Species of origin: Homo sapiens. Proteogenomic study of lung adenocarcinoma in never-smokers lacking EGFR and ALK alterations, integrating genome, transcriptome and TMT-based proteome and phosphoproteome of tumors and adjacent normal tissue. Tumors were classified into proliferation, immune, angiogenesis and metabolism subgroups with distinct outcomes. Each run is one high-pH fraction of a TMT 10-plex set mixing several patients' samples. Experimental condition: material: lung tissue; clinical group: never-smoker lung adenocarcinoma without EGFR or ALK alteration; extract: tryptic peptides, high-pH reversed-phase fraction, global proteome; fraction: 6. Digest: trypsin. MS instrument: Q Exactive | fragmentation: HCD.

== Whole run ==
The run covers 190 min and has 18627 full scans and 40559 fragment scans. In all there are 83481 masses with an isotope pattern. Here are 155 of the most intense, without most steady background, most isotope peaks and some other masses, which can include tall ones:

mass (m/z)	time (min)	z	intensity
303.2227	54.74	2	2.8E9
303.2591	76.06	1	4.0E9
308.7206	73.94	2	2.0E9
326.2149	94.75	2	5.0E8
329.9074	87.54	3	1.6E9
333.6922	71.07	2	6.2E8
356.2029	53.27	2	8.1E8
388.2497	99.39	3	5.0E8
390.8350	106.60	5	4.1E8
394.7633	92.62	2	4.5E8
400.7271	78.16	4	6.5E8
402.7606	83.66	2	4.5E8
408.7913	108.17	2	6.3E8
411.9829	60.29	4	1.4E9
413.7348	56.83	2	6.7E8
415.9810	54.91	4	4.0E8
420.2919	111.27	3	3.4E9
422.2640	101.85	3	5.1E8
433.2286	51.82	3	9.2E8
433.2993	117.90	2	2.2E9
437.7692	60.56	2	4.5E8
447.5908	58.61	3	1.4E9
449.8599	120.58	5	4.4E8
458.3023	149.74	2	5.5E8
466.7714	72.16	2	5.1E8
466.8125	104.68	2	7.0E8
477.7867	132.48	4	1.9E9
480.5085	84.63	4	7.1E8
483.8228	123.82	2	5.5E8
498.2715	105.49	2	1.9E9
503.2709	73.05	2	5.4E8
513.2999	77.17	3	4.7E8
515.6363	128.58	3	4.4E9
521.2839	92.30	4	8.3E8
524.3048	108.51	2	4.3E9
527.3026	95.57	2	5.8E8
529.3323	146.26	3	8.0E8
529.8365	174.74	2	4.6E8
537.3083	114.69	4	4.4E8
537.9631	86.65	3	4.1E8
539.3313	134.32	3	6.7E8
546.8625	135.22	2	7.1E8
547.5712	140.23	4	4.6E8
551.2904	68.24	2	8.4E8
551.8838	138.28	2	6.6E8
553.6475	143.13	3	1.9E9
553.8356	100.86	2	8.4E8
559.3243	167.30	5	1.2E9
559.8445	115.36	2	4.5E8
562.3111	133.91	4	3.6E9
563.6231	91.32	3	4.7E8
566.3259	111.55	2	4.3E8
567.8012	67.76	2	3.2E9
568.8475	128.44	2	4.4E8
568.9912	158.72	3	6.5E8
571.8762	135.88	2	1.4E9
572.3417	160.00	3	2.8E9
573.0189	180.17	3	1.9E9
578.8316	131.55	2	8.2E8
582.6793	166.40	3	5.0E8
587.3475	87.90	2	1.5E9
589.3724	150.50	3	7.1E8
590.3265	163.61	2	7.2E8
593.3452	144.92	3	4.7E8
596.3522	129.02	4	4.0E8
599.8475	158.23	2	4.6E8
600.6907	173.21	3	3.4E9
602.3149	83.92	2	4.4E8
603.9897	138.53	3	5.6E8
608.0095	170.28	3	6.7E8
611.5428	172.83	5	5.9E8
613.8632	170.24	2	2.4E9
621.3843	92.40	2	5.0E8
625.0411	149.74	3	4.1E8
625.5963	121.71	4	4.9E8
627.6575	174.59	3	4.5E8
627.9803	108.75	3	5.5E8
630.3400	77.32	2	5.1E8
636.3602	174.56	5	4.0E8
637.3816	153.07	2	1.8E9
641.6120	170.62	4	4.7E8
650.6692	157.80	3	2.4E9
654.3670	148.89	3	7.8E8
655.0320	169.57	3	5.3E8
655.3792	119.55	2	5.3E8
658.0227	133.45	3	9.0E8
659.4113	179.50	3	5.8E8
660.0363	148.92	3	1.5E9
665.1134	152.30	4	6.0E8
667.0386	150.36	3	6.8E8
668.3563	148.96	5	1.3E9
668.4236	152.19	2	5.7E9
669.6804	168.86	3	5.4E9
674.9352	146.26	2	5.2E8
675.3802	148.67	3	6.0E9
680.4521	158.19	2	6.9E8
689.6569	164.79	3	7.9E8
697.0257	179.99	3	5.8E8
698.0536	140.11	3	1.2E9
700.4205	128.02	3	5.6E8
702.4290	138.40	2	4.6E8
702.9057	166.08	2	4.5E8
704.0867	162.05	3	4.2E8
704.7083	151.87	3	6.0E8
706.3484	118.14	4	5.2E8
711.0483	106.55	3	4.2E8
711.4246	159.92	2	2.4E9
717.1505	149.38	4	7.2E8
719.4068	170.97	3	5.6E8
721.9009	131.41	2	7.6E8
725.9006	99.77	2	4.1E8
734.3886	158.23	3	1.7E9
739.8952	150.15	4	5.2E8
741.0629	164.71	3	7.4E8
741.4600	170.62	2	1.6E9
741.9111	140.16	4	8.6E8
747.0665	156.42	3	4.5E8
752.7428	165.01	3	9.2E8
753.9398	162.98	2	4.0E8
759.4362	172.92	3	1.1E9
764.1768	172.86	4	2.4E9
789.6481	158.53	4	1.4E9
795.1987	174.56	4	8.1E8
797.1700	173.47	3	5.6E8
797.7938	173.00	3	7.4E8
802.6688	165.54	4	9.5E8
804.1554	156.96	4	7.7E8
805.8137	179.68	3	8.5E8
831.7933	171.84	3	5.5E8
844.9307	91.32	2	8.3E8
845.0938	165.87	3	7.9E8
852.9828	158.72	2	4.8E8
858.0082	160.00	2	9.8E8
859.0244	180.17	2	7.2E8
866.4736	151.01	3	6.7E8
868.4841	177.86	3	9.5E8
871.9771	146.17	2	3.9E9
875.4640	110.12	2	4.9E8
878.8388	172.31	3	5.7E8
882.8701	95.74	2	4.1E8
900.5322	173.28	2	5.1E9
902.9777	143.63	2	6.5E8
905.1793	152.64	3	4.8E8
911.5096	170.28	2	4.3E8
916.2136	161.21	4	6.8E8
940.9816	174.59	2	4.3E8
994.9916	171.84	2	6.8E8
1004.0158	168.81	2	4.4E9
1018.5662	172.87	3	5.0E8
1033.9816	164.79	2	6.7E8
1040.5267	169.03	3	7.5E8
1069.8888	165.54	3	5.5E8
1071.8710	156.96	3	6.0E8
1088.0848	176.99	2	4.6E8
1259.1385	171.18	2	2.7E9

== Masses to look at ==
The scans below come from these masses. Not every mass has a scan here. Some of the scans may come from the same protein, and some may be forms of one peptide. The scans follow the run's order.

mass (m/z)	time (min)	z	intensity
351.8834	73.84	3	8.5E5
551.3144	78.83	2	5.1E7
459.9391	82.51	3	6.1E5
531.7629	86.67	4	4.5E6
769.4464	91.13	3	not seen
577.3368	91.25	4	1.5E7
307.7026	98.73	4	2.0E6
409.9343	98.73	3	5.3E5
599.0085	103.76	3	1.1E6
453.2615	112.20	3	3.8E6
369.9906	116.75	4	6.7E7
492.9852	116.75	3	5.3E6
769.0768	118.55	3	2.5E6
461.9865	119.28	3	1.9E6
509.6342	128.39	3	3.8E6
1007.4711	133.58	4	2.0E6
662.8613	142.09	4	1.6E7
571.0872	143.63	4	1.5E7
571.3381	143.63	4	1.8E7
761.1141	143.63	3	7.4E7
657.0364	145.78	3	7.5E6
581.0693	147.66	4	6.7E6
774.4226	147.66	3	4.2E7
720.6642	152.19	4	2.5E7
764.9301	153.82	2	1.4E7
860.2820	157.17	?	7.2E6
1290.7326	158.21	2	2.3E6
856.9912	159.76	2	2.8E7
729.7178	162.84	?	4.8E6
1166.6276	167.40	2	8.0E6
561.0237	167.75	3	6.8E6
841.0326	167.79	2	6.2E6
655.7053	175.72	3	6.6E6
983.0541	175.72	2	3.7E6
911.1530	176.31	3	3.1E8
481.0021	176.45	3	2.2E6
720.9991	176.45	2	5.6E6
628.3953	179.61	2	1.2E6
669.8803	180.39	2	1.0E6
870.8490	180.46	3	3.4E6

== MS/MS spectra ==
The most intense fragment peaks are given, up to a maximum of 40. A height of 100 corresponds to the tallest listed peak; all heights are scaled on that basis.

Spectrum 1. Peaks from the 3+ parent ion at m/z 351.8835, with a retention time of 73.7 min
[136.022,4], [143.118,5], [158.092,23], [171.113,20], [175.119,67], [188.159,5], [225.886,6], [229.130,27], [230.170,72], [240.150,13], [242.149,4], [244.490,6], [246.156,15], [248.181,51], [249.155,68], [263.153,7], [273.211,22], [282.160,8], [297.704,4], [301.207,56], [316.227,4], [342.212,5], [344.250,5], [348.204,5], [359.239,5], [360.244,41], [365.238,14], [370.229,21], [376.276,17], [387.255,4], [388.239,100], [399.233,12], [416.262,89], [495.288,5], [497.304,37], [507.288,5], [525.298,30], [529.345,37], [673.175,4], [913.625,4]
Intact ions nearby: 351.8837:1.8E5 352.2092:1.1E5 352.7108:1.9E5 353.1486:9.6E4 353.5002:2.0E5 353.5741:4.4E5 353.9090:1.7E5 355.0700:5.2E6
Rank 1: [TMT6plex]-ASHLGLAR [secure]
Peaks accounted for: 388.239 -> b2, 416.262 -> y4, 230.170 -> tag ion, 175.119 -> y1, 301.207 -> b1, 360.244 -> a2, 497.304 -> a3, 529.345 -> y5, 525.298 -> b3, 229.130 -> y2-NH3, 158.092 -> y1-NH3, 273.211 -> a1, 370.229 -> b2-H2O, 171.113 -> internal LG, 246.156 -> y2, 399.233 -> y4-NH3, 263.153 -> b3^2, 507.288 -> b3-H2O, 359.239 -> y3, 143.118 -> internal LG-CO, 342.212 -> y3-NH3, 348.204 -> b5^2, 242.149 -> internal GLA

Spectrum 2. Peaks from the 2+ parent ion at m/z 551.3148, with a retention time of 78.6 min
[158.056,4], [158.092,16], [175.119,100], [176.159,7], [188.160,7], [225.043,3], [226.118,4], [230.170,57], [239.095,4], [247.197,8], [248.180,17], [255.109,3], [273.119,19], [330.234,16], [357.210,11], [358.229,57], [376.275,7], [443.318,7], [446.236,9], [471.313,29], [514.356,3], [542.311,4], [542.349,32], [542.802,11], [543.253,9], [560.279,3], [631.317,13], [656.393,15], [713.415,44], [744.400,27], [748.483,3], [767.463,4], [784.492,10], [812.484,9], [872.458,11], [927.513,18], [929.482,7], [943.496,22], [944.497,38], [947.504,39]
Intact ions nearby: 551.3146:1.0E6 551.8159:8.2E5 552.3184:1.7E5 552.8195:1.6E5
Rank 1: [TMT6plex]-QLANGVDR [secure]
Peaks accounted for: 175.119 -> y1, 358.229 -> b1, 230.170 -> tag ion, 713.415 -> b5, 542.349 -> b3, 471.313 -> b2, 744.400 -> y7, 273.119 -> y2-NH3, 927.513 -> b7, 158.092 -> y1-NH3, 330.234 -> a1, 656.393 -> b4, 631.317 -> y6, 542.802 -> prec-NH3^2, 784.492 -> a6, 446.236 -> y4, 812.484 -> b6, 543.253 -> y5-NH3, 443.318 -> a2, 542.311 -> prec-H2O^2, 560.279 -> y5, 514.356 -> a3

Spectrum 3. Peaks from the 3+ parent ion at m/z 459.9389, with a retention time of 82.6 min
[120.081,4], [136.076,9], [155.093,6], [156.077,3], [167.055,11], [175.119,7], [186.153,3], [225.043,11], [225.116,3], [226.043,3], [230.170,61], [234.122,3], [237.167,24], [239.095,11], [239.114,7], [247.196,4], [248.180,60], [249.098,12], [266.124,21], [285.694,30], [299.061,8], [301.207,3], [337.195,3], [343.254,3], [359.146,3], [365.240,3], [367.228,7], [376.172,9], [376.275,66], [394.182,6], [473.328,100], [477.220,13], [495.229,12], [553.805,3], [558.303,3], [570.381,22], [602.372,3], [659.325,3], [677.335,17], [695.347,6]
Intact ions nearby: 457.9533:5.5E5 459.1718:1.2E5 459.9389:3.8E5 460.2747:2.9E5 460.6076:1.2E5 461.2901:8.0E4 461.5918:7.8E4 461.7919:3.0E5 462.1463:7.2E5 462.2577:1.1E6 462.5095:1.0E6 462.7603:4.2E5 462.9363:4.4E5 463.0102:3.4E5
Rank 1: HQQTVTIPPK[TMT6plex] [secure]
Peaks accounted for: 473.328 -> y2, 376.275 -> y1, 230.170 -> tag ion, 285.694 -> y3^2, 237.167 -> y2^2, 570.381 -> y3, 266.124 -> b2, 677.335 -> b6-H2O, 477.220 -> b4-H2O, 249.098 -> b2-NH3, 495.229 -> b4, 376.172 -> b3-H2O, 239.114 -> b4-H2O^2, 394.182 -> b3, 695.347 -> b6

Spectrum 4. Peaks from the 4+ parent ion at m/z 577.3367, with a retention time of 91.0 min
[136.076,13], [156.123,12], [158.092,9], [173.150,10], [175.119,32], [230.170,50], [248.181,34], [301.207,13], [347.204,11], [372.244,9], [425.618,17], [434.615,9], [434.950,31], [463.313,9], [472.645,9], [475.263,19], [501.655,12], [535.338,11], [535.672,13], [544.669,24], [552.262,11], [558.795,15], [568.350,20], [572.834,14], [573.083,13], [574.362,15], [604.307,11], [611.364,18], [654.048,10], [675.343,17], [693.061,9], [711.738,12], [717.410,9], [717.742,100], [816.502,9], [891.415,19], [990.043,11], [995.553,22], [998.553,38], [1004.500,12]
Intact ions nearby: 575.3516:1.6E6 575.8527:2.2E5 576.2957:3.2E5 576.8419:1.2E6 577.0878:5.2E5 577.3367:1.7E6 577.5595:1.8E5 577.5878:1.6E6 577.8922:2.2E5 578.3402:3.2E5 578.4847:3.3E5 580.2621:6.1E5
Rank 1: [TMT6plex]-TK[TMT6plex]K[TMT6plex]QELSEAEQATR [secure]
Peaks accounted for: 230.170 -> tag ion, 175.119 -> y1, 434.950 -> b5^3, 544.669 -> b8^3, 568.350 -> b9^3, 475.263 -> y4, 891.415 -> y8, 611.364 -> b10^3, 675.343 -> y6, 572.834 -> prec-H2O^4, 573.083 -> prec-NH3^4, 501.655 -> b7^3, 1004.500 -> y9, 347.204 -> y3, 604.307 -> y5, 654.048 -> b11^3, 816.502 -> b8^2, 472.645 -> b6^3, 158.092 -> y1-NH3

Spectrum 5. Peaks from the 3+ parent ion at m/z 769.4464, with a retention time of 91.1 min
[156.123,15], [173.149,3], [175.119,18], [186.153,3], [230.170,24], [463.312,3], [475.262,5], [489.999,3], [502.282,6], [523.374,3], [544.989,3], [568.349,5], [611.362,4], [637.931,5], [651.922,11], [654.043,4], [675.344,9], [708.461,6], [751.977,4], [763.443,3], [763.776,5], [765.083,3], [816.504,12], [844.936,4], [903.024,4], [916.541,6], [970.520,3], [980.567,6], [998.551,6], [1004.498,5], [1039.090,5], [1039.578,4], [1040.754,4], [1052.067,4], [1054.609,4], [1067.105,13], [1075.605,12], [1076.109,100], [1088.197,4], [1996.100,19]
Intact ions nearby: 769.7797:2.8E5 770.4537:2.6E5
The same neutral mass as scan 4, in a different charge state and at about the same time. Shared peaks include scan 4's b8^2, y1, y4, y6 and y9.
Rank 1: [TMT6plex]-TK[TMT6plex]K[TMT6plex]QELSEAEQATR [secure]
Peaks accounted for: 230.170 -> tag ion, 175.119 -> y1, 816.504 -> b8^2, 651.922 -> b5^2, 675.344 -> y6, 980.567 -> b11^2, 708.461 -> b6^2, 916.541 -> b10^2, 763.776 -> prec-NH3^3, 475.262 -> y4, 1004.498 -> y9, 751.977 -> b7^2, 763.443 -> prec-H2O^3, 523.374 -> b3^2

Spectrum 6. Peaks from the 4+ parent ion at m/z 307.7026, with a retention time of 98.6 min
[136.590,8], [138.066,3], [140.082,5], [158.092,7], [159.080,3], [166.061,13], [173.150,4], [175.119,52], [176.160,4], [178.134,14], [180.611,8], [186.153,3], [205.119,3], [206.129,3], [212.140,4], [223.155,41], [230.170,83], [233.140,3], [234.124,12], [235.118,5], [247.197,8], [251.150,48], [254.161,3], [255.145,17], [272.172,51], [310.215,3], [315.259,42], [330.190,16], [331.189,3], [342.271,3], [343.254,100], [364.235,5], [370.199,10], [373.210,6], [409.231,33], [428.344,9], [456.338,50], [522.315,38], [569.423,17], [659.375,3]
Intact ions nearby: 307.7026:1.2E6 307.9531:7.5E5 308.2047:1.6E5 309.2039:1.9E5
Rank 1: [TMT6plex]-LLIHLHPR [secure]
Peaks accounted for: 343.254 -> b1, 230.170 -> tag ion, 175.119 -> y1, 272.172 -> y2, 456.338 -> b2, 251.150 -> internal IH, 315.259 -> a1, 223.155 -> internal IH-CO, 522.315 -> y4, 409.231 -> y3, 255.145 -> y2-NH3, 569.423 -> b3, 330.190 -> y5^2, 428.344 -> a2, 136.590 -> y2^2, 158.092 -> y1-NH3, 364.235 -> internal LIH, 235.118 -> internal HP, 254.161 -> y2-H2O, 659.375 -> y5, 205.119 -> y3^2

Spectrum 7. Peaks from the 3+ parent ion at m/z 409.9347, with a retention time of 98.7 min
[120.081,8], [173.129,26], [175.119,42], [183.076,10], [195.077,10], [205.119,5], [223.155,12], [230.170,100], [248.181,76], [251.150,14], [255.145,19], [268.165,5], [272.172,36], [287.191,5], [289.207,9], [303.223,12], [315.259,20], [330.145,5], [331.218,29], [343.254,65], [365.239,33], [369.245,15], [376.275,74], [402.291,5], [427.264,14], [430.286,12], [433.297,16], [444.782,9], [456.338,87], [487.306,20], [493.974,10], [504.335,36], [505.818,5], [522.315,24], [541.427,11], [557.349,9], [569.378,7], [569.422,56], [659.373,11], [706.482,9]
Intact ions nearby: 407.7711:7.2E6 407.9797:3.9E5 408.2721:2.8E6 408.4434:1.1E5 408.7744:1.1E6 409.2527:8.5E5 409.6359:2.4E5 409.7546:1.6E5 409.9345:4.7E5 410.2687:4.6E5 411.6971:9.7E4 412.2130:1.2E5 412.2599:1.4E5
Same neutral mass as scan 6, in a different charge state and at about the same time. Shared peaks include scan 6's b1, b2, b3, y1, y2, y3^2, y4 and y5.
Rank 1: [TMT6plex]-LLIHLHPR [secure]
Peaks accounted for: 230.170 -> tag ion, 456.338 -> b2, 343.254 -> b1, 569.422 -> b3, 175.119 -> y1, 272.172 -> y2, 522.315 -> y4, 315.259 -> a1, 255.145 -> y2-NH3, 659.373 -> y5, 541.427 -> a3, 706.482 -> b4, 205.119 -> y3^2

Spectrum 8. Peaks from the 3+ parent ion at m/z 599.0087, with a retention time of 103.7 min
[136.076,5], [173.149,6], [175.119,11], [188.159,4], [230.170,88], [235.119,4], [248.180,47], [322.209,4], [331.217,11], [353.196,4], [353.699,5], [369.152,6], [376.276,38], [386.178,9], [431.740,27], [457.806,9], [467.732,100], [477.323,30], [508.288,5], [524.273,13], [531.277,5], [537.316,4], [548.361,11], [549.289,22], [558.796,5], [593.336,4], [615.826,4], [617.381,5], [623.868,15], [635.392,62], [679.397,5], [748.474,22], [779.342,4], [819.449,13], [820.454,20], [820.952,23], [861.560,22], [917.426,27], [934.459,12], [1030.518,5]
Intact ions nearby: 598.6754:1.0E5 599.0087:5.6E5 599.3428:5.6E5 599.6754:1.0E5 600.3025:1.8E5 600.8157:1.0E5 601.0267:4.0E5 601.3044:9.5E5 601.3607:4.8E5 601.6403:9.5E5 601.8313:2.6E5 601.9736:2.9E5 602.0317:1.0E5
Rank 1: [TMT6plex]-TW[Dioxidation]RNDLISATK[TMT6plex] [probable]
Peaks accounted for: 467.732 -> b5^2, 230.170 -> tag ion, 635.392 -> y4, 376.276 -> y1, 477.323 -> y2, 917.426 -> b5-NH3, 549.289 -> b2, 861.560 -> y6, 748.474 -> y5, 623.868 -> y9^2, 524.273 -> b6^2, 934.459 -> b5, 331.217 -> b1, 548.361 -> y3, 386.178 -> internal RND, 1030.518 -> b6-NH3, 531.277 -> b2-H2O, 617.381 -> y4-H2O, 593.336 -> prec-NH3^3, 353.196 -> b3^2

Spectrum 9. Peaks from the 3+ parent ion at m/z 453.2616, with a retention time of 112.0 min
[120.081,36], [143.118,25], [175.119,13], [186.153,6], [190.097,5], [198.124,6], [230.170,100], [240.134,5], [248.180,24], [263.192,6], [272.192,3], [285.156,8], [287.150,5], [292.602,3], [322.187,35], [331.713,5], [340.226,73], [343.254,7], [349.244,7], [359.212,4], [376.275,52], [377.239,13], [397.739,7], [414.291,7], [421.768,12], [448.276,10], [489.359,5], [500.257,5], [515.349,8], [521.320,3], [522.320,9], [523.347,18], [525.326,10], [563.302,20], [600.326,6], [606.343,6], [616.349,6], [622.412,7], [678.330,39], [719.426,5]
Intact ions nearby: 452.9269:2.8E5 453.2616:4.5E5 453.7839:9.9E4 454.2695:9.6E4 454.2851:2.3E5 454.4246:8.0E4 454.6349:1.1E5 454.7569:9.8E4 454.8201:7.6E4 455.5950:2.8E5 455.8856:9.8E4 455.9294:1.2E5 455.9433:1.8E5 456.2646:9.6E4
Rank 1: [TMT6plex]-FADDFRK[TMT6plex] selected as M+1 [probable]
Peaks accounted for: 230.170 -> tag ion, 340.226 -> y3^2, 376.275 -> y1, 678.330 -> b4, 120.081 -> immonium F, 563.302 -> b3, 377.239 -> b1, 448.276 -> b2, 515.349 -> y2-NH3, 349.244 -> a1, 397.739 -> y4^2, 331.713 -> y3-NH3^2

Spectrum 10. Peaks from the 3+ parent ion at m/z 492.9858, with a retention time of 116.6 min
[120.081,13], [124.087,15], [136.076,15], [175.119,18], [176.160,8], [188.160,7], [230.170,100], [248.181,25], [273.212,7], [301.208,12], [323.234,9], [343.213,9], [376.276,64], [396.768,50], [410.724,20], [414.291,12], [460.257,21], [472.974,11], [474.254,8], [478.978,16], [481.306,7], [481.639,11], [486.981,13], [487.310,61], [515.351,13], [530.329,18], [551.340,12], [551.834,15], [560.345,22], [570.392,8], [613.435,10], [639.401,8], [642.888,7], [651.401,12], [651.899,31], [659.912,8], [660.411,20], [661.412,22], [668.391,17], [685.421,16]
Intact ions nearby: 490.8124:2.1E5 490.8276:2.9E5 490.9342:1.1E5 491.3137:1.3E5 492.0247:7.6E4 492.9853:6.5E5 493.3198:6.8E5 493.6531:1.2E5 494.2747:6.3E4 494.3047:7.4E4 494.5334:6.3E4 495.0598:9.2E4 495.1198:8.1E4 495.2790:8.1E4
Rank 1: [TMT6plex]-ALRDFLRK[TMT6plex] [secure]
Peaks accounted for: 230.170 -> tag ion, 376.276 -> y1, 487.310 -> prec-NH3^3, 396.768 -> y4^2, 668.391 -> b4-NH3, 685.421 -> b4, 486.981 -> prec-H2O^3, 120.081 -> immonium F, 515.351 -> y2-NH3, 301.208 -> b1, 414.291 -> b2, 551.340 -> b7^2, 343.213 -> b4^2, 323.234 -> y3^2, 570.392 -> b3, 273.212 -> a1

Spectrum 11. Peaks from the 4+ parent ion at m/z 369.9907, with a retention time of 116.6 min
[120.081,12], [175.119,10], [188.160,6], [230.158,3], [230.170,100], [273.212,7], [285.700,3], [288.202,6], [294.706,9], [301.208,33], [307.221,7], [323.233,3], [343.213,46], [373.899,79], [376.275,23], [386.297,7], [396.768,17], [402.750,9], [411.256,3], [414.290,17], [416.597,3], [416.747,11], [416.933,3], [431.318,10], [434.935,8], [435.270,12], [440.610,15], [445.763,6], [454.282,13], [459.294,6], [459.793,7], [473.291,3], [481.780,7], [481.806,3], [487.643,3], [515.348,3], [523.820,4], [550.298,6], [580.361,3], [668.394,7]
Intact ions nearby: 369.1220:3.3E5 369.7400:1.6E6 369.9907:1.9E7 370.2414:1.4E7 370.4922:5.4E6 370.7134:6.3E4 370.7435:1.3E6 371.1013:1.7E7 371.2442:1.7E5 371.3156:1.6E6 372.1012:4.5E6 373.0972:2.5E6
Same neutral mass as scan 10, at another charge and at about the same time. Shared peaks include that scan's b1, b2, b4^2, y1, y3^2 and y4^2.
Rank 1: [TMT6plex]-ALRDFLRK[TMT6plex] [secure]
Peaks accounted for: 230.170 -> tag ion, 343.213 -> b4^2, 301.208 -> b1, 376.275 -> y1, 414.290 -> b2, 396.768 -> y4^2, 454.282 -> y5^2, 120.081 -> immonium F, 416.747 -> b5^2, 668.394 -> b4-NH3, 386.297 -> a2, 273.212 -> a1, 445.763 -> y5-NH3^2, 523.820 -> y6-NH3^2, 323.233 -> y3^2, 515.348 -> y2-NH3, 580.361 -> y7-NH3^2, 473.291 -> b6^2, 285.700 -> b3^2

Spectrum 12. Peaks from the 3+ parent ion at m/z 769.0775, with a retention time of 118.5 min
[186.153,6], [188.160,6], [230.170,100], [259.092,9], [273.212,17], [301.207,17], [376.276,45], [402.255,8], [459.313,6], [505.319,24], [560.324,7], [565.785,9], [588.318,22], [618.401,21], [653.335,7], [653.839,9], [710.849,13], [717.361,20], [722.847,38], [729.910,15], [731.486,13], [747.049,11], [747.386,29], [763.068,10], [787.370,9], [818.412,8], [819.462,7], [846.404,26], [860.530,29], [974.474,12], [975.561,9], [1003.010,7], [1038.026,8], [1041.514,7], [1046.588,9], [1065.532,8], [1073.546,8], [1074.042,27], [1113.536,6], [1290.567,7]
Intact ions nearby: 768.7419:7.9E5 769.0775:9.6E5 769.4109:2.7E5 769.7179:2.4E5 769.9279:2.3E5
Rank 1: [TMT6plex]-ATGEEEQRQADELLEK[TMT6plex] selected as M+1 [secure]
Peaks accounted for: 230.170 -> tag ion, 376.276 -> y1, 722.847 -> b11^2, 860.530 -> y5, 846.404 -> b6, 505.319 -> y2, 588.318 -> b4, 618.401 -> y3, 717.361 -> b5, 273.212 -> a1, 301.207 -> b1, 729.910 -> y10^2, 731.486 -> y4, 763.068 -> prec-NH3^3, 259.092 -> internal EE, 975.561 -> y6, 787.370 -> b12^2, 1046.588 -> y7, 565.785 -> b8^2, 818.412 -> a6, 402.255 -> b2, 560.324 -> a4, 1113.536 -> b8-NH3

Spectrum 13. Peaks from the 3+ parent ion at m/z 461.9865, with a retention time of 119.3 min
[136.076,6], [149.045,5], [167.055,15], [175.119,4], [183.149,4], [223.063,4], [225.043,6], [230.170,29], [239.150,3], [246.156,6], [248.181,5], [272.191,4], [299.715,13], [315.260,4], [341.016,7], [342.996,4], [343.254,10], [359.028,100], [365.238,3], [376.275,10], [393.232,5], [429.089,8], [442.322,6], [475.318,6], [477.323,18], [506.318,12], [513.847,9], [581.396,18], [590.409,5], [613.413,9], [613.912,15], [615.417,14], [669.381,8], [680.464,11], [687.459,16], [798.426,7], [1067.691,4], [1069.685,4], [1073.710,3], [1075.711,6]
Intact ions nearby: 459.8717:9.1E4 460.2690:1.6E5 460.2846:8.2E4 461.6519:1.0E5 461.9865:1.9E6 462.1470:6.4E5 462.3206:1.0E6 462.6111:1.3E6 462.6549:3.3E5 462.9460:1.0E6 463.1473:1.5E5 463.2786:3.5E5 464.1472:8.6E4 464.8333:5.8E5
Rank 1: [TMT6plex]-IVRVPLTK[TMT6plex] [secure]
Peaks accounted for: 230.170 -> tag ion, 581.396 -> b3-NH3, 477.323 -> y2, 687.459 -> y4, 299.715 -> b3^2, 680.464 -> b4-NH3, 376.275 -> y1, 343.254 -> b1, 442.322 -> b2, 590.409 -> y3, 315.260 -> a1

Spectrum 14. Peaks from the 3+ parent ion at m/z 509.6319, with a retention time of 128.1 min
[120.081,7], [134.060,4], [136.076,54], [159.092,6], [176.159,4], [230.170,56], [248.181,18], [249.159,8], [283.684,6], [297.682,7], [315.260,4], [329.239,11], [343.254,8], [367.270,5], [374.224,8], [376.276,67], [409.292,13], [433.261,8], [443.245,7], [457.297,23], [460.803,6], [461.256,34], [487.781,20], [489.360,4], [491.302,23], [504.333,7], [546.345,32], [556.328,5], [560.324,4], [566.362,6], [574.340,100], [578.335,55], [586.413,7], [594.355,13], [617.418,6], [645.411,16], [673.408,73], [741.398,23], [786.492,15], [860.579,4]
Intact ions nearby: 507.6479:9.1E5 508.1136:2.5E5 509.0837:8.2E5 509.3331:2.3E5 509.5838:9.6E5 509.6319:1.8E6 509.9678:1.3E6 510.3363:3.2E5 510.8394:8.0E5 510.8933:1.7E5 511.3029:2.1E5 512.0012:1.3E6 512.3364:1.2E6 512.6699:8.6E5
Rank 1: [TMT6plex]-GSSLVLYSDK[TMT6plex] [secure]
Peaks accounted for: 574.340 -> b4, 673.408 -> b5, 376.276 -> y1, 230.170 -> tag ion, 578.335 -> y3, 136.076 -> immonium Y, 461.256 -> b3, 546.345 -> a4, 491.302 -> y2, 741.398 -> y4, 645.411 -> a5, 786.492 -> b6, 374.224 -> b2, 433.261 -> a3, 443.245 -> b3-H2O, 556.328 -> b4-H2O, 560.324 -> y3-H2O

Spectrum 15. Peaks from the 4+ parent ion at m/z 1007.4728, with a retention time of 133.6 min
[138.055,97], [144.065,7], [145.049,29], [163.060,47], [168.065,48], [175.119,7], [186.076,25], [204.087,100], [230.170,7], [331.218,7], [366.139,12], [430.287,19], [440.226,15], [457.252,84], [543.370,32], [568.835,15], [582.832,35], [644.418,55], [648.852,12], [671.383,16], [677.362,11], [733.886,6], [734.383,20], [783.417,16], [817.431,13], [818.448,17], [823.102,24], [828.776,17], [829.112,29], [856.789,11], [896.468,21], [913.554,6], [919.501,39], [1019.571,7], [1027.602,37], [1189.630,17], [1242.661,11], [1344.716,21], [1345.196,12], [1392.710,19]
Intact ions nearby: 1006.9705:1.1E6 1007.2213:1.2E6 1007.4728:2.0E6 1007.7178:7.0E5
Rank 1: [TMT6plex]-TVLTPATNHMGN[Glycan:HexNAc2Hex7]VTFTIPANR selected as M+2 [probable]
Peaks accounted for: 204.087 -> oxonium HexNAc, 138.055 -> oxonium HexNAc fragment, 457.252 -> y4, 644.418 -> b4, 168.065 -> oxonium HexNAc-2H2O, 919.501 -> y8, 1027.602 -> b8, 582.832 -> b9^2, 543.370 -> b3, 829.112 -> Y0^3 M+1, 186.076 -> oxonium HexNAc-H2O, 896.468 -> Y1^3, 734.383 -> b12^2 M+1, 430.287 -> b2, 1189.630 -> y11, 828.776 -> Y0^3, 818.448 -> y7, 783.417 -> b13^2, 671.383 -> y6, 440.226 -> y4-NH3, 366.139 -> oxonium HexHexNAc, 1242.661 -> Y0^2, 175.119 -> y1, 331.218 -> b1, 230.170 -> tag ion, 144.065 -> oxonium HexNAc fragment, 733.886 -> b12^2, 913.554 -> b7

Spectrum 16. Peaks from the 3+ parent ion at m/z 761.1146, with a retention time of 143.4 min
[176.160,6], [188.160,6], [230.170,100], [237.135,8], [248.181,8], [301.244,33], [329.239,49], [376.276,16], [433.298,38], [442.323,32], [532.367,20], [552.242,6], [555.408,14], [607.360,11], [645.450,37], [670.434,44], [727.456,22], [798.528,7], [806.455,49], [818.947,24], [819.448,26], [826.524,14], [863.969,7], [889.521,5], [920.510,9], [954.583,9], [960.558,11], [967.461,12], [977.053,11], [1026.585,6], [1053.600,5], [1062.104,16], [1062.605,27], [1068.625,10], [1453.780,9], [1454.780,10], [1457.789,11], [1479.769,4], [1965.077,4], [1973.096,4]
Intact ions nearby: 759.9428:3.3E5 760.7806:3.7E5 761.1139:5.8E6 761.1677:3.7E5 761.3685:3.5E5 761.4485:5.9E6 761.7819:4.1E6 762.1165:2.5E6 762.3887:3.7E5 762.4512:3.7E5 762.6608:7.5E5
Rank 1: [TMT6plex]-VLLDGVQNPRAEDLVGK[TMT6plex] [secure]
Peaks accounted for: 230.170 -> tag ion, 806.455 -> y13^2, 329.239 -> b1, 670.434 -> b4, 433.298 -> y2, 645.450 -> y4, 301.244 -> a1, 442.323 -> b2, 819.448 -> b13^2 M+1, 818.947 -> b13^2, 727.456 -> b5, 532.367 -> y3, 376.276 -> y1, 555.408 -> b3, 826.524 -> b6, 977.053 -> y16^2, 960.558 -> y7, 607.360 -> y9^2, 1068.625 -> b8, 954.583 -> b7, 920.510 -> y15^2, 863.969 -> y14^2, 798.528 -> a6, 889.521 -> y6

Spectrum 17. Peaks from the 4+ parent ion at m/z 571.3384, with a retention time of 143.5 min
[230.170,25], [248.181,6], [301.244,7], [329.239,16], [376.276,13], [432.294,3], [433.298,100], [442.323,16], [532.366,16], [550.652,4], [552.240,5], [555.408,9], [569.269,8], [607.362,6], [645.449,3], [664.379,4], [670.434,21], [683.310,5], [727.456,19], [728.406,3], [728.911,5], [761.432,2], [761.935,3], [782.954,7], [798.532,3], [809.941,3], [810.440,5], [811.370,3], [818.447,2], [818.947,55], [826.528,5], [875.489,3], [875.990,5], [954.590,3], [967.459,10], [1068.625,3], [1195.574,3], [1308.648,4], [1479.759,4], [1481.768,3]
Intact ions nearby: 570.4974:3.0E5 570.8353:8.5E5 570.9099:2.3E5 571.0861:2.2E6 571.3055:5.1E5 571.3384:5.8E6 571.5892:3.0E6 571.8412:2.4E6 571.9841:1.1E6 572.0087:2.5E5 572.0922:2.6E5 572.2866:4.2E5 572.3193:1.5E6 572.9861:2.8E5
Rank 1: [TMT6plex]-VLLDGVQNPRAEDLVGK[TMT6plex] selected as M+1 [secure]
Peaks accounted for: 433.298 -> y2, 818.947 -> b13^2, 230.170 -> tag ion, 670.434 -> b4, 727.456 -> b5, 532.366 -> y3, 442.323 -> b2, 329.239 -> b1, 376.276 -> y1, 555.408 -> b3, 569.269 -> internal PRAED, 301.244 -> a1, 607.362 -> y9^2, 810.440 -> b13-NH3^2, 826.528 -> b6, 875.990 -> b14^2 M+1, 728.911 -> y11^2 M+1, 664.379 -> y10^2, 809.941 -> b13-H2O^2, 728.406 -> y11^2, 645.449 -> y4, 875.489 -> b14^2, 798.532 -> a6, 761.935 -> b12^2 M+1, 1068.625 -> b8, 954.590 -> b7, 761.432 -> b12^2

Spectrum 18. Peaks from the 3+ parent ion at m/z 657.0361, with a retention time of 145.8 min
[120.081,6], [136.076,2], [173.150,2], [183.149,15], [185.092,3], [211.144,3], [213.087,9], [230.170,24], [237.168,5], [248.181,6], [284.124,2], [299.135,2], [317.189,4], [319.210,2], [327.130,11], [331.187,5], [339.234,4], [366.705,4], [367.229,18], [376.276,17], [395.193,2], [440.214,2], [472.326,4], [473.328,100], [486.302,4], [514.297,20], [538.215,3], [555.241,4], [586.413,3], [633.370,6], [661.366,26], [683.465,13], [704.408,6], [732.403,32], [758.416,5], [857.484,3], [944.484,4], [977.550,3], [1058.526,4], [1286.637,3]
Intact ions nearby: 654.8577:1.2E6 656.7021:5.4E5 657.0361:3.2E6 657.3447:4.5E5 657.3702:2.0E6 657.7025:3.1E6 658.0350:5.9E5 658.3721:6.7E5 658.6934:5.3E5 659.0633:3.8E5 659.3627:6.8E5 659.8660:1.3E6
Rank 1: [TMT6plex]-HFFAPDNLDPIPK[TMT6plex] [secure]
Peaks accounted for: 473.328 -> y2, 732.403 -> b4, 661.366 -> b3, 230.170 -> tag ion, 514.297 -> b2, 367.229 -> b1, 376.276 -> y1, 183.149 -> internal PI-CO, 683.465 -> y4, 327.130 -> internal PDN, 213.087 -> internal PD, 633.370 -> a3, 120.081 -> immonium F, 704.408 -> a4, 331.187 -> b3^2, 237.168 -> y2^2, 555.241 -> internal PDNLD, 1058.526 -> b7, 486.302 -> a2, 366.705 -> b4^2, 944.484 -> b6, 339.234 -> a1, 211.144 -> internal PI, 185.092 -> internal PD-CO, 586.413 -> y3, 1286.637 -> b9, 440.214 -> internal PDNL, 284.124 -> internal APD

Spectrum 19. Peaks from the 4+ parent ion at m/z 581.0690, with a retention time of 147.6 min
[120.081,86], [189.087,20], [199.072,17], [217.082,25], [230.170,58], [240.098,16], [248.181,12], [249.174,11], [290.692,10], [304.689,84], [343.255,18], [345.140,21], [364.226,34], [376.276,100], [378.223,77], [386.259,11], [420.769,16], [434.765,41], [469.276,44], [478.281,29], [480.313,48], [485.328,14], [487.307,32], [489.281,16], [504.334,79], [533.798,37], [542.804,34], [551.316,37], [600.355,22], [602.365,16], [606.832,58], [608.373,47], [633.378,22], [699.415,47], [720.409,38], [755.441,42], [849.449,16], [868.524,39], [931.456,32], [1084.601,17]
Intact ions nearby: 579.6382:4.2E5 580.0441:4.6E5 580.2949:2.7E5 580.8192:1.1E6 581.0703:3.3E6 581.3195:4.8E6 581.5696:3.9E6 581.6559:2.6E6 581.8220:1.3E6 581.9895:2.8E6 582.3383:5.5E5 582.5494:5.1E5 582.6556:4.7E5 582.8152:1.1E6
Rank 1: [TMT6plex]-IHQFLSEQFLESEQK[TMT6plex] [secure]
Peaks accounted for: 376.276 -> y1, 120.081 -> immonium F, 304.689 -> b3^2, 504.334 -> y2, 378.223 -> b4^2, 230.170 -> tag ion, 606.832 -> b8^2, 480.313 -> b2, 608.373 -> b3, 469.276 -> b6-H2O^2, 755.441 -> b4, 434.765 -> b5^2, 868.524 -> b5, 720.409 -> y4, 533.798 -> b7-H2O^2, 542.804 -> b7^2, 487.307 -> y2-NH3, 478.281 -> b6^2, 217.082 -> internal SE, 633.378 -> y3, 345.140 -> internal SEQ, 189.087 -> internal SE-CO, 343.255 -> b1, 1084.601 -> b7, 199.072 -> internal SE-H2O, 849.449 -> y5

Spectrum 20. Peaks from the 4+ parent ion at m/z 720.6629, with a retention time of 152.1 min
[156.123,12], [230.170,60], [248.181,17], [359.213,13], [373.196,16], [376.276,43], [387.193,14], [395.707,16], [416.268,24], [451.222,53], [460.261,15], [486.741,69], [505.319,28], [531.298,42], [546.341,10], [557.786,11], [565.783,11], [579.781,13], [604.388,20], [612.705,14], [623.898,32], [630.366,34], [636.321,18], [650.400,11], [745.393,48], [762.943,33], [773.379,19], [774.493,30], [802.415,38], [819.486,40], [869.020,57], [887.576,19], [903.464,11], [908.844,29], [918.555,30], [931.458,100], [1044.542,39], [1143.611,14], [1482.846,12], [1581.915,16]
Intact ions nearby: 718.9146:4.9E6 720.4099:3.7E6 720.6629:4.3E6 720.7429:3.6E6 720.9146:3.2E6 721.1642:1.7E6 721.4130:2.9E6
Rank 1: [TMT6plex]-ETAVDGELVVLYDVK[TMT6plex]REEK[TMT6plex] [secure]
Peaks accounted for: 931.458 -> b7, 230.170 -> tag ion, 869.020 -> y10^2, 745.393 -> b5, 376.276 -> y1, 531.298 -> b3, 819.486 -> y9^2, 1044.542 -> b8, 802.415 -> b6, 630.366 -> b4, 762.943 -> y8^2, 623.898 -> y6^2, 918.555 -> y11^2, 505.319 -> y2, 416.268 -> y6^3, 460.261 -> b2, 612.705 -> y11^3, 1143.611 -> b9, 359.213 -> b1, 903.464 -> a7, 650.400 -> y12^3
Probable co-eluting peptide: [TMT6plex]-YGEGHQAWIIGIVEK[TMT6plex] (3+), giving 604.388 -> y3, 636.321 -> b4, 773.379 -> b5, 774.493 -> y5, 887.576 -> y6

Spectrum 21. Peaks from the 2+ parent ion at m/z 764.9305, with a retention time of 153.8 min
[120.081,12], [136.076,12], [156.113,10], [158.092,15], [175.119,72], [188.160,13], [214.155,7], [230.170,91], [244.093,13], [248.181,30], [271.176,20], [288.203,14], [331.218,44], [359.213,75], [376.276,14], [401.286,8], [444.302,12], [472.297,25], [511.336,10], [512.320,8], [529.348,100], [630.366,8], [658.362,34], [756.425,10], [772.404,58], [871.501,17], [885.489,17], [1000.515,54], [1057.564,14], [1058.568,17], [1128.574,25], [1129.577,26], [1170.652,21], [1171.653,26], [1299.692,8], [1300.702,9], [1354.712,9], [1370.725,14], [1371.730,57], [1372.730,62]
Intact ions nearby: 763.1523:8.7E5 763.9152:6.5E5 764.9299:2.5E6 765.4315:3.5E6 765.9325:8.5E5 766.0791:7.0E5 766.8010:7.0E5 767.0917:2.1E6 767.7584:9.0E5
Rank 1: [TMT6plex]-ELGENLDQILR [secure]
Peaks accounted for: 529.348 -> y4, 230.170 -> tag ion, 359.213 -> b1, 175.119 -> y1, 772.404 -> b5, 1000.515 -> b7, 331.218 -> a1, 658.362 -> b4, 1171.653 -> y10 M+1, 1129.577 -> b8 M+1, 1128.574 -> b8, 472.297 -> b2, 1170.652 -> y10, 271.176 -> y2-NH3, 871.501 -> y7, 1058.568 -> y9 M+1, 885.489 -> b6, 158.092 -> y1-NH3, 1057.564 -> y9, 288.203 -> y2, 244.093 -> internal EN, 444.302 -> a2, 511.336 -> y4-H2O, 512.320 -> y4-NH3, 401.286 -> y3, 630.366 -> a4

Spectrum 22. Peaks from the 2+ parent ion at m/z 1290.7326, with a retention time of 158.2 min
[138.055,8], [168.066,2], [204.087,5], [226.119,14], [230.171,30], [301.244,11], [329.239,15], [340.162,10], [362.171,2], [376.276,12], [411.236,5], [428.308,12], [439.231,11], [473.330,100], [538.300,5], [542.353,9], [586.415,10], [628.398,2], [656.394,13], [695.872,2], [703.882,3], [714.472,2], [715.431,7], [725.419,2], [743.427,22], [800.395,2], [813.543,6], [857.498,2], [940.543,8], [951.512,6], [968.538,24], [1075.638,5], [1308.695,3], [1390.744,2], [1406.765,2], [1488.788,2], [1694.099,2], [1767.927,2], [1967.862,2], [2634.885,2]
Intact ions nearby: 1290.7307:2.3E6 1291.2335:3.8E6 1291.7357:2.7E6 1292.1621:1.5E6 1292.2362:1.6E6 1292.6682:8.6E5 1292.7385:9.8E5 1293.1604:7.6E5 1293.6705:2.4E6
Rank 1: [TMT6plex]-VVNNSPQPQNVVFDVQIPK[TMT6plex] [secure]
Peaks accounted for: 473.330 -> y2, 230.171 -> tag ion, 968.538 -> b7, 743.427 -> b5, 329.239 -> b1, 226.119 -> internal PQ, 656.394 -> b4, 376.276 -> y1, 428.308 -> b2, 301.244 -> a1, 439.231 -> internal PQNV, 340.162 -> internal PQN, 586.415 -> y3, 542.353 -> b3, 940.543 -> a7, 715.431 -> a5, 813.543 -> y5, 951.512 -> b7-NH3, 538.300 -> internal PQNVV, 1075.638 -> y7, 362.171 -> internal VFD, 1406.765 -> b11, 628.398 -> a4, 714.472 -> y4, 1767.927 -> b14, 725.419 -> b5-H2O

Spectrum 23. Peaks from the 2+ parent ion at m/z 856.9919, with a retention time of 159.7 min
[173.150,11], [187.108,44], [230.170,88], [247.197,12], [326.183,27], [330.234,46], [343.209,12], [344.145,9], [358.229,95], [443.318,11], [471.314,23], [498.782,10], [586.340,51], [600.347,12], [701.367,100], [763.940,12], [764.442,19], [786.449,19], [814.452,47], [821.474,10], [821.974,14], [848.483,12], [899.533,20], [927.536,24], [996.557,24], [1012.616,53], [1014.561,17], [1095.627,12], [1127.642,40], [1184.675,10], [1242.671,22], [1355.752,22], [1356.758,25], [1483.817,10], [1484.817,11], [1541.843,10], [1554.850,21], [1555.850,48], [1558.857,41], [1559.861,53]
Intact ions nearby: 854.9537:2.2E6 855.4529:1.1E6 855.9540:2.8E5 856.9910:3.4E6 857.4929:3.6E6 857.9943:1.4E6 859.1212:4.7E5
Rank 1: [TMT6plex]-ELNLDVSLQLPSR [favoured]; else [TMT6plex]-ELNLDVSIQLPSR [outside chance]
Peaks accounted for under the best match: 230.170 -> tag ion, 586.340 -> b3, 814.452 -> b5, 1127.642 -> y10, 996.557 -> y9-H2O, 899.533 -> y8, 1014.561 -> y9, 600.347 -> y5, 1095.627 -> b8-H2O, 848.483 -> prec-NH3^2, 498.782 -> y9-H2O^2

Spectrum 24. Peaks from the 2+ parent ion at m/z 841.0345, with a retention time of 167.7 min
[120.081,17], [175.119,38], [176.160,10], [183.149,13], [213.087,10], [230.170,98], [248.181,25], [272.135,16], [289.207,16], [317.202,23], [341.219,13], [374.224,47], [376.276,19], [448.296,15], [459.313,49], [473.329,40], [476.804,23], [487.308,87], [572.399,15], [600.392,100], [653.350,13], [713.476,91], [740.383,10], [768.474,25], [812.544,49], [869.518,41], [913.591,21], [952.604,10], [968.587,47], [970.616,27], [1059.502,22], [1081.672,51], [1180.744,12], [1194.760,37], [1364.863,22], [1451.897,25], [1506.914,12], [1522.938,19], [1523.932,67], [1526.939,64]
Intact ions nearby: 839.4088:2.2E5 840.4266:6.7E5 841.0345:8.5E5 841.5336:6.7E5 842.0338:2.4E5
Rank 1: [TMT6plex]-SGLLLVTGPLVLNR [secure]
Peaks accounted for: 600.392 -> b4, 230.170 -> tag ion, 713.476 -> b5, 487.308 -> b3, 1081.672 -> y10, 812.544 -> b6, 459.313 -> a3, 968.587 -> y9, 374.224 -> b2, 869.518 -> y8, 175.119 -> y1, 1194.760 -> y11, 970.616 -> b8, 768.474 -> y7, 317.202 -> b1, 1364.863 -> y13, 913.591 -> b7, 272.135 -> y2-NH3, 289.207 -> a1, 572.399 -> a4, 1180.744 -> b10, 952.604 -> b8-H2O

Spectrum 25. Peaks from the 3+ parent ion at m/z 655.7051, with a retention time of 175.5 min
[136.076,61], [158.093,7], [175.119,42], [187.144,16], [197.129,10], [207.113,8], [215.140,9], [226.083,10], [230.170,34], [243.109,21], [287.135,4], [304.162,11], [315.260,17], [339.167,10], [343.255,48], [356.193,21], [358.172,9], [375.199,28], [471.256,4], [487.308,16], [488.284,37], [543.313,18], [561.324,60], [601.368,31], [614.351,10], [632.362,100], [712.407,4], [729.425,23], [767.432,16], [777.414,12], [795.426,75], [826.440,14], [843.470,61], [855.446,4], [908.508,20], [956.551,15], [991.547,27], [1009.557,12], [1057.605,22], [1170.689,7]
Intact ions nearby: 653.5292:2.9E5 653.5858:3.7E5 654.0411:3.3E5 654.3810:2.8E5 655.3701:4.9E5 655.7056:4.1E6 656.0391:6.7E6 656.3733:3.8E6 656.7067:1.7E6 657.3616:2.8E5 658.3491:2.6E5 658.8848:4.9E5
Rank 1: [TMT6plex]-LW[Dioxidation]AYLTINQLLAER [probable]
Peaks accounted for: 632.362 -> b3, 795.426 -> b4, 136.076 -> immonium Y, 843.470 -> y7, 561.324 -> b2, 343.255 -> b1, 175.119 -> y1, 488.284 -> y4, 230.170 -> tag ion, 601.368 -> y5, 375.199 -> y3, 991.547 -> b6-H2O, 729.425 -> y6, 1057.605 -> y9, 356.193 -> internal INQ, 243.109 -> internal NQ, 908.508 -> b5, 543.313 -> b2-H2O, 315.260 -> a1, 767.432 -> a4, 187.144 -> internal LT-CO, 956.551 -> y8, 826.440 -> y7-NH3, 1009.557 -> b6, 777.414 -> b4-H2O, 304.162 -> y2, 197.129 -> internal LT-H2O, 614.351 -> b3-H2O, 215.140 -> internal LT, 358.172 -> y3-NH3, 158.093 -> y1-NH3, 1170.689 -> y10, 287.135 -> y2-NH3, 712.407 -> y6-NH3, 471.256 -> y4-NH3

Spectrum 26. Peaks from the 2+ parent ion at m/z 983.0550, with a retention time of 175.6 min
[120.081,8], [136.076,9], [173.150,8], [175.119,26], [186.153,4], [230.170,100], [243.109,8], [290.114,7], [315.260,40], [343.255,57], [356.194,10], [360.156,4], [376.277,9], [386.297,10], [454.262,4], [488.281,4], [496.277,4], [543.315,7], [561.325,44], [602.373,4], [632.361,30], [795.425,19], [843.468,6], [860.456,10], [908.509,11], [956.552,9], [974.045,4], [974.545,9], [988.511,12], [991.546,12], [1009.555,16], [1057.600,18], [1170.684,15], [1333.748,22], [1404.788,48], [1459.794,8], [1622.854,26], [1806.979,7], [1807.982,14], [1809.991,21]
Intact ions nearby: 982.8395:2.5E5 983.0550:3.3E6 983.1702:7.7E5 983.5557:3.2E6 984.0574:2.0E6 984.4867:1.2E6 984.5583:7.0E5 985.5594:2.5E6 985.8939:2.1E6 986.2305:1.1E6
The same neutral mass as scan 25, in a different charge state and at about the same time. The peaks in common include scan 25's b5, b6, y1, y4, y7, y8, y9 and y10.
Rank 1: [TMT6plex]-LW[Dioxidation]AYLTINQLLAER [probable]
Peaks accounted for: 230.170 -> tag ion, 343.255 -> b1, 1404.788 -> y12, 561.325 -> b2, 315.260 -> a1, 632.361 -> b3, 1622.854 -> y13, 175.119 -> y1, 1333.748 -> y11, 795.425 -> b4, 1057.600 -> y9, 1009.555 -> b6, 1170.684 -> y10, 991.546 -> b6-H2O, 908.509 -> b5, 356.194 -> internal INQ, 974.545 -> prec-NH3^2, 136.076 -> immonium Y, 956.552 -> y8, 243.109 -> internal NQ, 543.315 -> b2-H2O, 290.114 -> internal W[Dioxidation]A, 843.468 -> y7, 974.045 -> prec-H2O^2, 488.281 -> y4

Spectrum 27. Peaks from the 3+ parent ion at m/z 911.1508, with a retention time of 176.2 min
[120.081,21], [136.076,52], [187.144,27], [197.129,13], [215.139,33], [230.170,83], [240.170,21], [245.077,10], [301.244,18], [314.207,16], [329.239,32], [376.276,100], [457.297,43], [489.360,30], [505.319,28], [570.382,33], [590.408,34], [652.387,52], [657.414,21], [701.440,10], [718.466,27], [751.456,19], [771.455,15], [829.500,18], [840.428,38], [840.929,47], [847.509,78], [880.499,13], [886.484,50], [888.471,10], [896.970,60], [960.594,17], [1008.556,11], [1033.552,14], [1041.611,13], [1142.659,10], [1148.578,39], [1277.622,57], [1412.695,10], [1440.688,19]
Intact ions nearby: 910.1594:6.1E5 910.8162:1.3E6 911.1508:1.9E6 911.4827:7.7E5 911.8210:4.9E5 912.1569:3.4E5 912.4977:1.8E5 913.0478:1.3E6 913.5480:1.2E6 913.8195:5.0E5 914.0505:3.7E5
Rank 1: [TMT6plex]-VQLSNDFDEYIM[Oxidation]AIEQTIK[TMT6plex] [secure]
Peaks accounted for: 376.276 -> y1, 230.170 -> tag ion, 847.509 -> y5, 1277.622 -> b9, 136.076 -> immonium Y, 886.484 -> b6, 457.297 -> b2, 1148.578 -> b8, 590.408 -> y3, 570.382 -> b3, 215.139 -> internal TI, 329.239 -> b1, 489.360 -> y2, 187.144 -> internal TI-CO, 718.466 -> y4, 120.081 -> immonium F, 657.414 -> b4, 1440.688 -> b10, 829.500 -> y5-H2O, 301.244 -> a1, 960.594 -> y6, 771.455 -> b5, 1033.552 -> b7, 197.129 -> internal TI-H2O, 245.077 -> internal DE, 701.440 -> y4-NH3, 1412.695 -> a10

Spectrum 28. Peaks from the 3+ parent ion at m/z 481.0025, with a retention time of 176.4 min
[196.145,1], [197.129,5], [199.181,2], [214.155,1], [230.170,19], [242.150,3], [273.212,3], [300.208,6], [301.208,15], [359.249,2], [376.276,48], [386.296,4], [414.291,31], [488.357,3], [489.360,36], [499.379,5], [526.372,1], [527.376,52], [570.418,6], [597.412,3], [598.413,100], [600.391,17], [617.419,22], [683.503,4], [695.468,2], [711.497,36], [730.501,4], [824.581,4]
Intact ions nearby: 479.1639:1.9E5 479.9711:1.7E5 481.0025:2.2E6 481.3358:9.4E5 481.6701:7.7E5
Rank 1: [TMT6plex]-ALLALLQLK[TMT6plex] [secure]
Peaks accounted for: 598.413 -> b4, 527.376 -> b3, 376.276 -> y1, 711.497 -> b5, 489.360 -> y2, 414.291 -> b2, 617.419 -> y3, 230.170 -> tag ion, 600.391 -> y3-NH3, 301.208 -> b1, 570.418 -> a4, 499.379 -> a3, 683.503 -> a5, 730.501 -> y4, 824.581 -> b6, 386.296 -> a2, 273.212 -> a1, 242.150 -> internal LQ, 359.249 -> y1-NH3, 214.155 -> internal LQ-CO

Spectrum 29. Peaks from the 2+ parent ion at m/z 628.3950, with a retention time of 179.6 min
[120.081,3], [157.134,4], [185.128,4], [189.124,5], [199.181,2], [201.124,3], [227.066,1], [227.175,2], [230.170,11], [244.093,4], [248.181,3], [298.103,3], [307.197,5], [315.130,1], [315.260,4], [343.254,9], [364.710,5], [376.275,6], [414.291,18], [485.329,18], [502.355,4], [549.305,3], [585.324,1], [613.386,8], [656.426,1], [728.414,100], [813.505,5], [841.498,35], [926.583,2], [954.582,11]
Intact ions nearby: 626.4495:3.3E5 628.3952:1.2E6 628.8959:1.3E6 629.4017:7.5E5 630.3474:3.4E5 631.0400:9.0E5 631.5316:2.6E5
Rank 1: [TMT6plex]-IAAQDLLLAV [secure]
Peaks accounted for: 728.414 -> b5, 841.498 -> b6, 485.329 -> b3, 414.291 -> b2, 230.170 -> tag ion, 954.582 -> b7, 343.254 -> b1, 613.386 -> b4, 813.505 -> a6, 189.124 -> y2, 157.134 -> internal LA-CO, 185.128 -> internal LA, 315.260 -> a1, 244.093 -> internal QD, 199.181 -> internal LL-CO, 926.583 -> a7, 227.175 -> internal LL, 315.130 -> internal AQD

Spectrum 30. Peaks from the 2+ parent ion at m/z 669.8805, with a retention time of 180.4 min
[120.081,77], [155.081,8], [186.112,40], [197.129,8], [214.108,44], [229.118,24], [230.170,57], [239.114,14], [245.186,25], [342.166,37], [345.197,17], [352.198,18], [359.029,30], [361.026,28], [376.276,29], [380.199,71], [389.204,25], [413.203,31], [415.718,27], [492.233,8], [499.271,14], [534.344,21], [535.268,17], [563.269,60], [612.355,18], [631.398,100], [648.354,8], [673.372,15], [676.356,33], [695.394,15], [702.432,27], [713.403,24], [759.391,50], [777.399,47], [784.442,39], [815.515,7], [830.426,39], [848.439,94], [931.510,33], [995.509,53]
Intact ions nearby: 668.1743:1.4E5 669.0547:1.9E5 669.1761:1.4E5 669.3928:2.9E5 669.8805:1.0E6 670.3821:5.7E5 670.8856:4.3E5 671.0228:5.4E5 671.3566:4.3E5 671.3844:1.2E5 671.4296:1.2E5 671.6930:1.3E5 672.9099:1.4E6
Rank 1: [TMT6plex]-DM[Oxidation]ALTAFVLI [secure]
Peaks accounted for: 848.439 -> b6, 120.081 -> immonium F, 563.269 -> b3, 230.170 -> tag ion, 995.509 -> b7, 759.391 -> b5-H2O, 777.399 -> b5, 830.426 -> b6-H2O, 784.442 -> b6-CH4SO, 676.356 -> b4, 931.510 -> b7-CH4SO, 245.186 -> y2, 713.403 -> b5-CH4SO, 612.355 -> b4-CH4SO, 345.197 -> b1, 499.271 -> b3-CH4SO, 492.233 -> b2

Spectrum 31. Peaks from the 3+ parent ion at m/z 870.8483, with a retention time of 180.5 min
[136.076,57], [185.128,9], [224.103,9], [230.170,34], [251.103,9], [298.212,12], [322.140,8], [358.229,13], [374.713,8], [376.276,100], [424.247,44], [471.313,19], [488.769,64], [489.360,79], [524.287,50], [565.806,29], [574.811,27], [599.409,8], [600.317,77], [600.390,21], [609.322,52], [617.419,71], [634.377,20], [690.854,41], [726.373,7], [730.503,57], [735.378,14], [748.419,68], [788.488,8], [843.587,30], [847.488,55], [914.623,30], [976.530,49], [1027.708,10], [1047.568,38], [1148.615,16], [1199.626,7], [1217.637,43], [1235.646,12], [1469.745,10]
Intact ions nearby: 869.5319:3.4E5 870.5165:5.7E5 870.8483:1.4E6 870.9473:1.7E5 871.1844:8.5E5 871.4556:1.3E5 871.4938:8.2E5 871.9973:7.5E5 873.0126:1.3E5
Rank 1: [TMT6plex]-QLYNVEATSYALLALLQLK[TMT6plex] selected as M+1 [secure]
Peaks accounted for: 376.276 -> y1, 489.360 -> y2, 617.419 -> y3, 748.419 -> b4, 730.503 -> y4, 136.076 -> immonium Y, 847.488 -> b5, 976.530 -> b6, 1217.637 -> b9-H2O, 1047.568 -> b7, 230.170 -> tag ion, 843.587 -> y5, 914.623 -> y6, 600.390 -> y3-NH3, 634.377 -> b3, 471.313 -> b2, 1148.615 -> b8, 358.229 -> b1, 298.212 -> internal ALL, 1235.646 -> b9, 1469.745 -> b11, 1027.708 -> y7, 251.103 -> internal SY, 185.128 -> internal AL, 322.140 -> internal SYA, 599.409 -> y3-H2O

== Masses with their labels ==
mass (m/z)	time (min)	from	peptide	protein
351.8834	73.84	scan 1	[TMT6plex]-ASHLGLAR	C3
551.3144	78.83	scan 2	[TMT6plex]-QLANGVDR	C3
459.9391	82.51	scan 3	HQQTVTIPPK[TMT6plex]	C3
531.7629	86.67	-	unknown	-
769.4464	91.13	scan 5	[TMT6plex]-TK[TMT6plex]K[TMT6plex]QELSEAEQATR	C3
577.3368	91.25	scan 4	[TMT6plex]-TK[TMT6plex]K[TMT6plex]QELSEAEQATR	C3
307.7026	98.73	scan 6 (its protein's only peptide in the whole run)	[TMT6plex]-LLIHLHPR	NELFB (or a close relative) (rests on one peptide)
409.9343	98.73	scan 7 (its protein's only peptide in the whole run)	[TMT6plex]-LLIHLHPR	NELFB (or a close relative) (rests on one peptide)
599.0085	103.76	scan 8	[TMT6plex]-TW[Dioxidation]RNDLISATK[TMT6plex]	ITIH2
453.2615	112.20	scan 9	[TMT6plex]-FADDFRK[TMT6plex] selected as M+1	DTX3L
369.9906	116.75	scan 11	[TMT6plex]-ALRDFLRK[TMT6plex]	CBR1 (or a close relative)
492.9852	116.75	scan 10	[TMT6plex]-ALRDFLRK[TMT6plex]	CBR1 (or a close relative)
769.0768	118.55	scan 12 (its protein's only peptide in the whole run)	[TMT6plex]-ATGEEEQRQADELLEK[TMT6plex] selected as M+1	GIMAP8 (rests on one peptide)
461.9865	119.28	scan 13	[TMT6plex]-IVRVPLTK[TMT6plex]	SGPL1
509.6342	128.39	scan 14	[TMT6plex]-GSSLVLYSDK[TMT6plex]	SGPL1
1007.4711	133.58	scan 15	[TMT6plex]-TVLTPATNHMGN[Glycan:HexNAc2Hex7]VTFTIPANR selected as M+2	C3
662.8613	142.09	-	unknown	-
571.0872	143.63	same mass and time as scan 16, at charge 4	[TMT6plex]-VLLDGVQNPRAEDLVGK[TMT6plex]	C3
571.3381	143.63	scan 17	[TMT6plex]-VLLDGVQNPRAEDLVGK[TMT6plex] selected as M+1	C3
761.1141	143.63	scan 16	[TMT6plex]-VLLDGVQNPRAEDLVGK[TMT6plex]	C3
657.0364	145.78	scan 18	[TMT6plex]-HFFAPDNLDPIPK[TMT6plex]	ITIH2
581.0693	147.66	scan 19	[TMT6plex]-IHQFLSEQFLESEQK[TMT6plex]	DTX3L
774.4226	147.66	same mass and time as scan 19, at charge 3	[TMT6plex]-IHQFLSEQFLESEQK[TMT6plex]	DTX3L
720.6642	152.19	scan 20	[TMT6plex]-ETAVDGELVVLYDVK[TMT6plex]REEK[TMT6plex]	ITIH2
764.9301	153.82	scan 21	[TMT6plex]-ELGENLDQILR	IPO9
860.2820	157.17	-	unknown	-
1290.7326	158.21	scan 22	[TMT6plex]-VVNNSPQPQNVVFDVQIPK[TMT6plex]	ITIH2
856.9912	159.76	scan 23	[TMT6plex]-ELNLDVSLQLPSR (I or L uncertain)	C3
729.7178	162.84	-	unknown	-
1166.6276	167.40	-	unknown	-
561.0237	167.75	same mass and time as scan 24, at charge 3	[TMT6plex]-SGLLLVTGPLVLNR	RPL6
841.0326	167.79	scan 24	[TMT6plex]-SGLLLVTGPLVLNR	RPL6
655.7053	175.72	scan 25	[TMT6plex]-LW[Dioxidation]AYLTINQLLAER	ITIH2
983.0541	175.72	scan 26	[TMT6plex]-LW[Dioxidation]AYLTINQLLAER	ITIH2
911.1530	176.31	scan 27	[TMT6plex]-VQLSNDFDEYIM[Oxidation]AIEQTIK[TMT6plex]	C3
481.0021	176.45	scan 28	[TMT6plex]-ALLALLQLK[TMT6plex]	C3
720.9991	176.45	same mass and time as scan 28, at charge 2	[TMT6plex]-ALLALLQLK[TMT6plex]	C3
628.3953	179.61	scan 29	[TMT6plex]-IAAQDLLLAV	IPO9
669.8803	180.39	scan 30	[TMT6plex]-DM[Oxidation]ALTAFVLI	C3
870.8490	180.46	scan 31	[TMT6plex]-QLYNVEATSYALLALLQLK[TMT6plex] selected as M+1	C3

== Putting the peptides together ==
- Scans 1, 2, 3, 4, 5, 15, 16, 17, 23, 27, 28, 30 and 31: 11 peptides of Complement C3 (C3, P01024). These scans cover residues 74-94, 306-322, 426-439, 741-748, 882-891, 1140-1149, 1226-1244, 1291-1303, 1420-1427 and 1552-1570 of its 1663 residues.
- Scans 8, 18, 20, 22, 25 and 26: 5 peptides of Inter-alpha-trypsin inhibitor heavy chain H2 (ITIH2, P19823). These scans cover residues 94-112, 266-284, 297-309, 357-367 and 583-596 of its 946 residues.
- Scans 9 and 19: 2 peptides of E3 ubiquitin-protein ligase DTX3L (DTX3L, Q8TDB6). These scans cover residues 184-198 and 470-476 of its 740 residues.
- Scans 13 and 14: 2 peptides of Sphingosine-1-phosphate lyase 1 (SGPL1, O95470). These scans cover residues 256-263 and 360-369 of its 568 residues.
- Scans 21 and 29: 2 peptides of Importin-9 (IPO9, Q96P70). These scans cover residues 400-409 and 777-787 of its 1041 residues.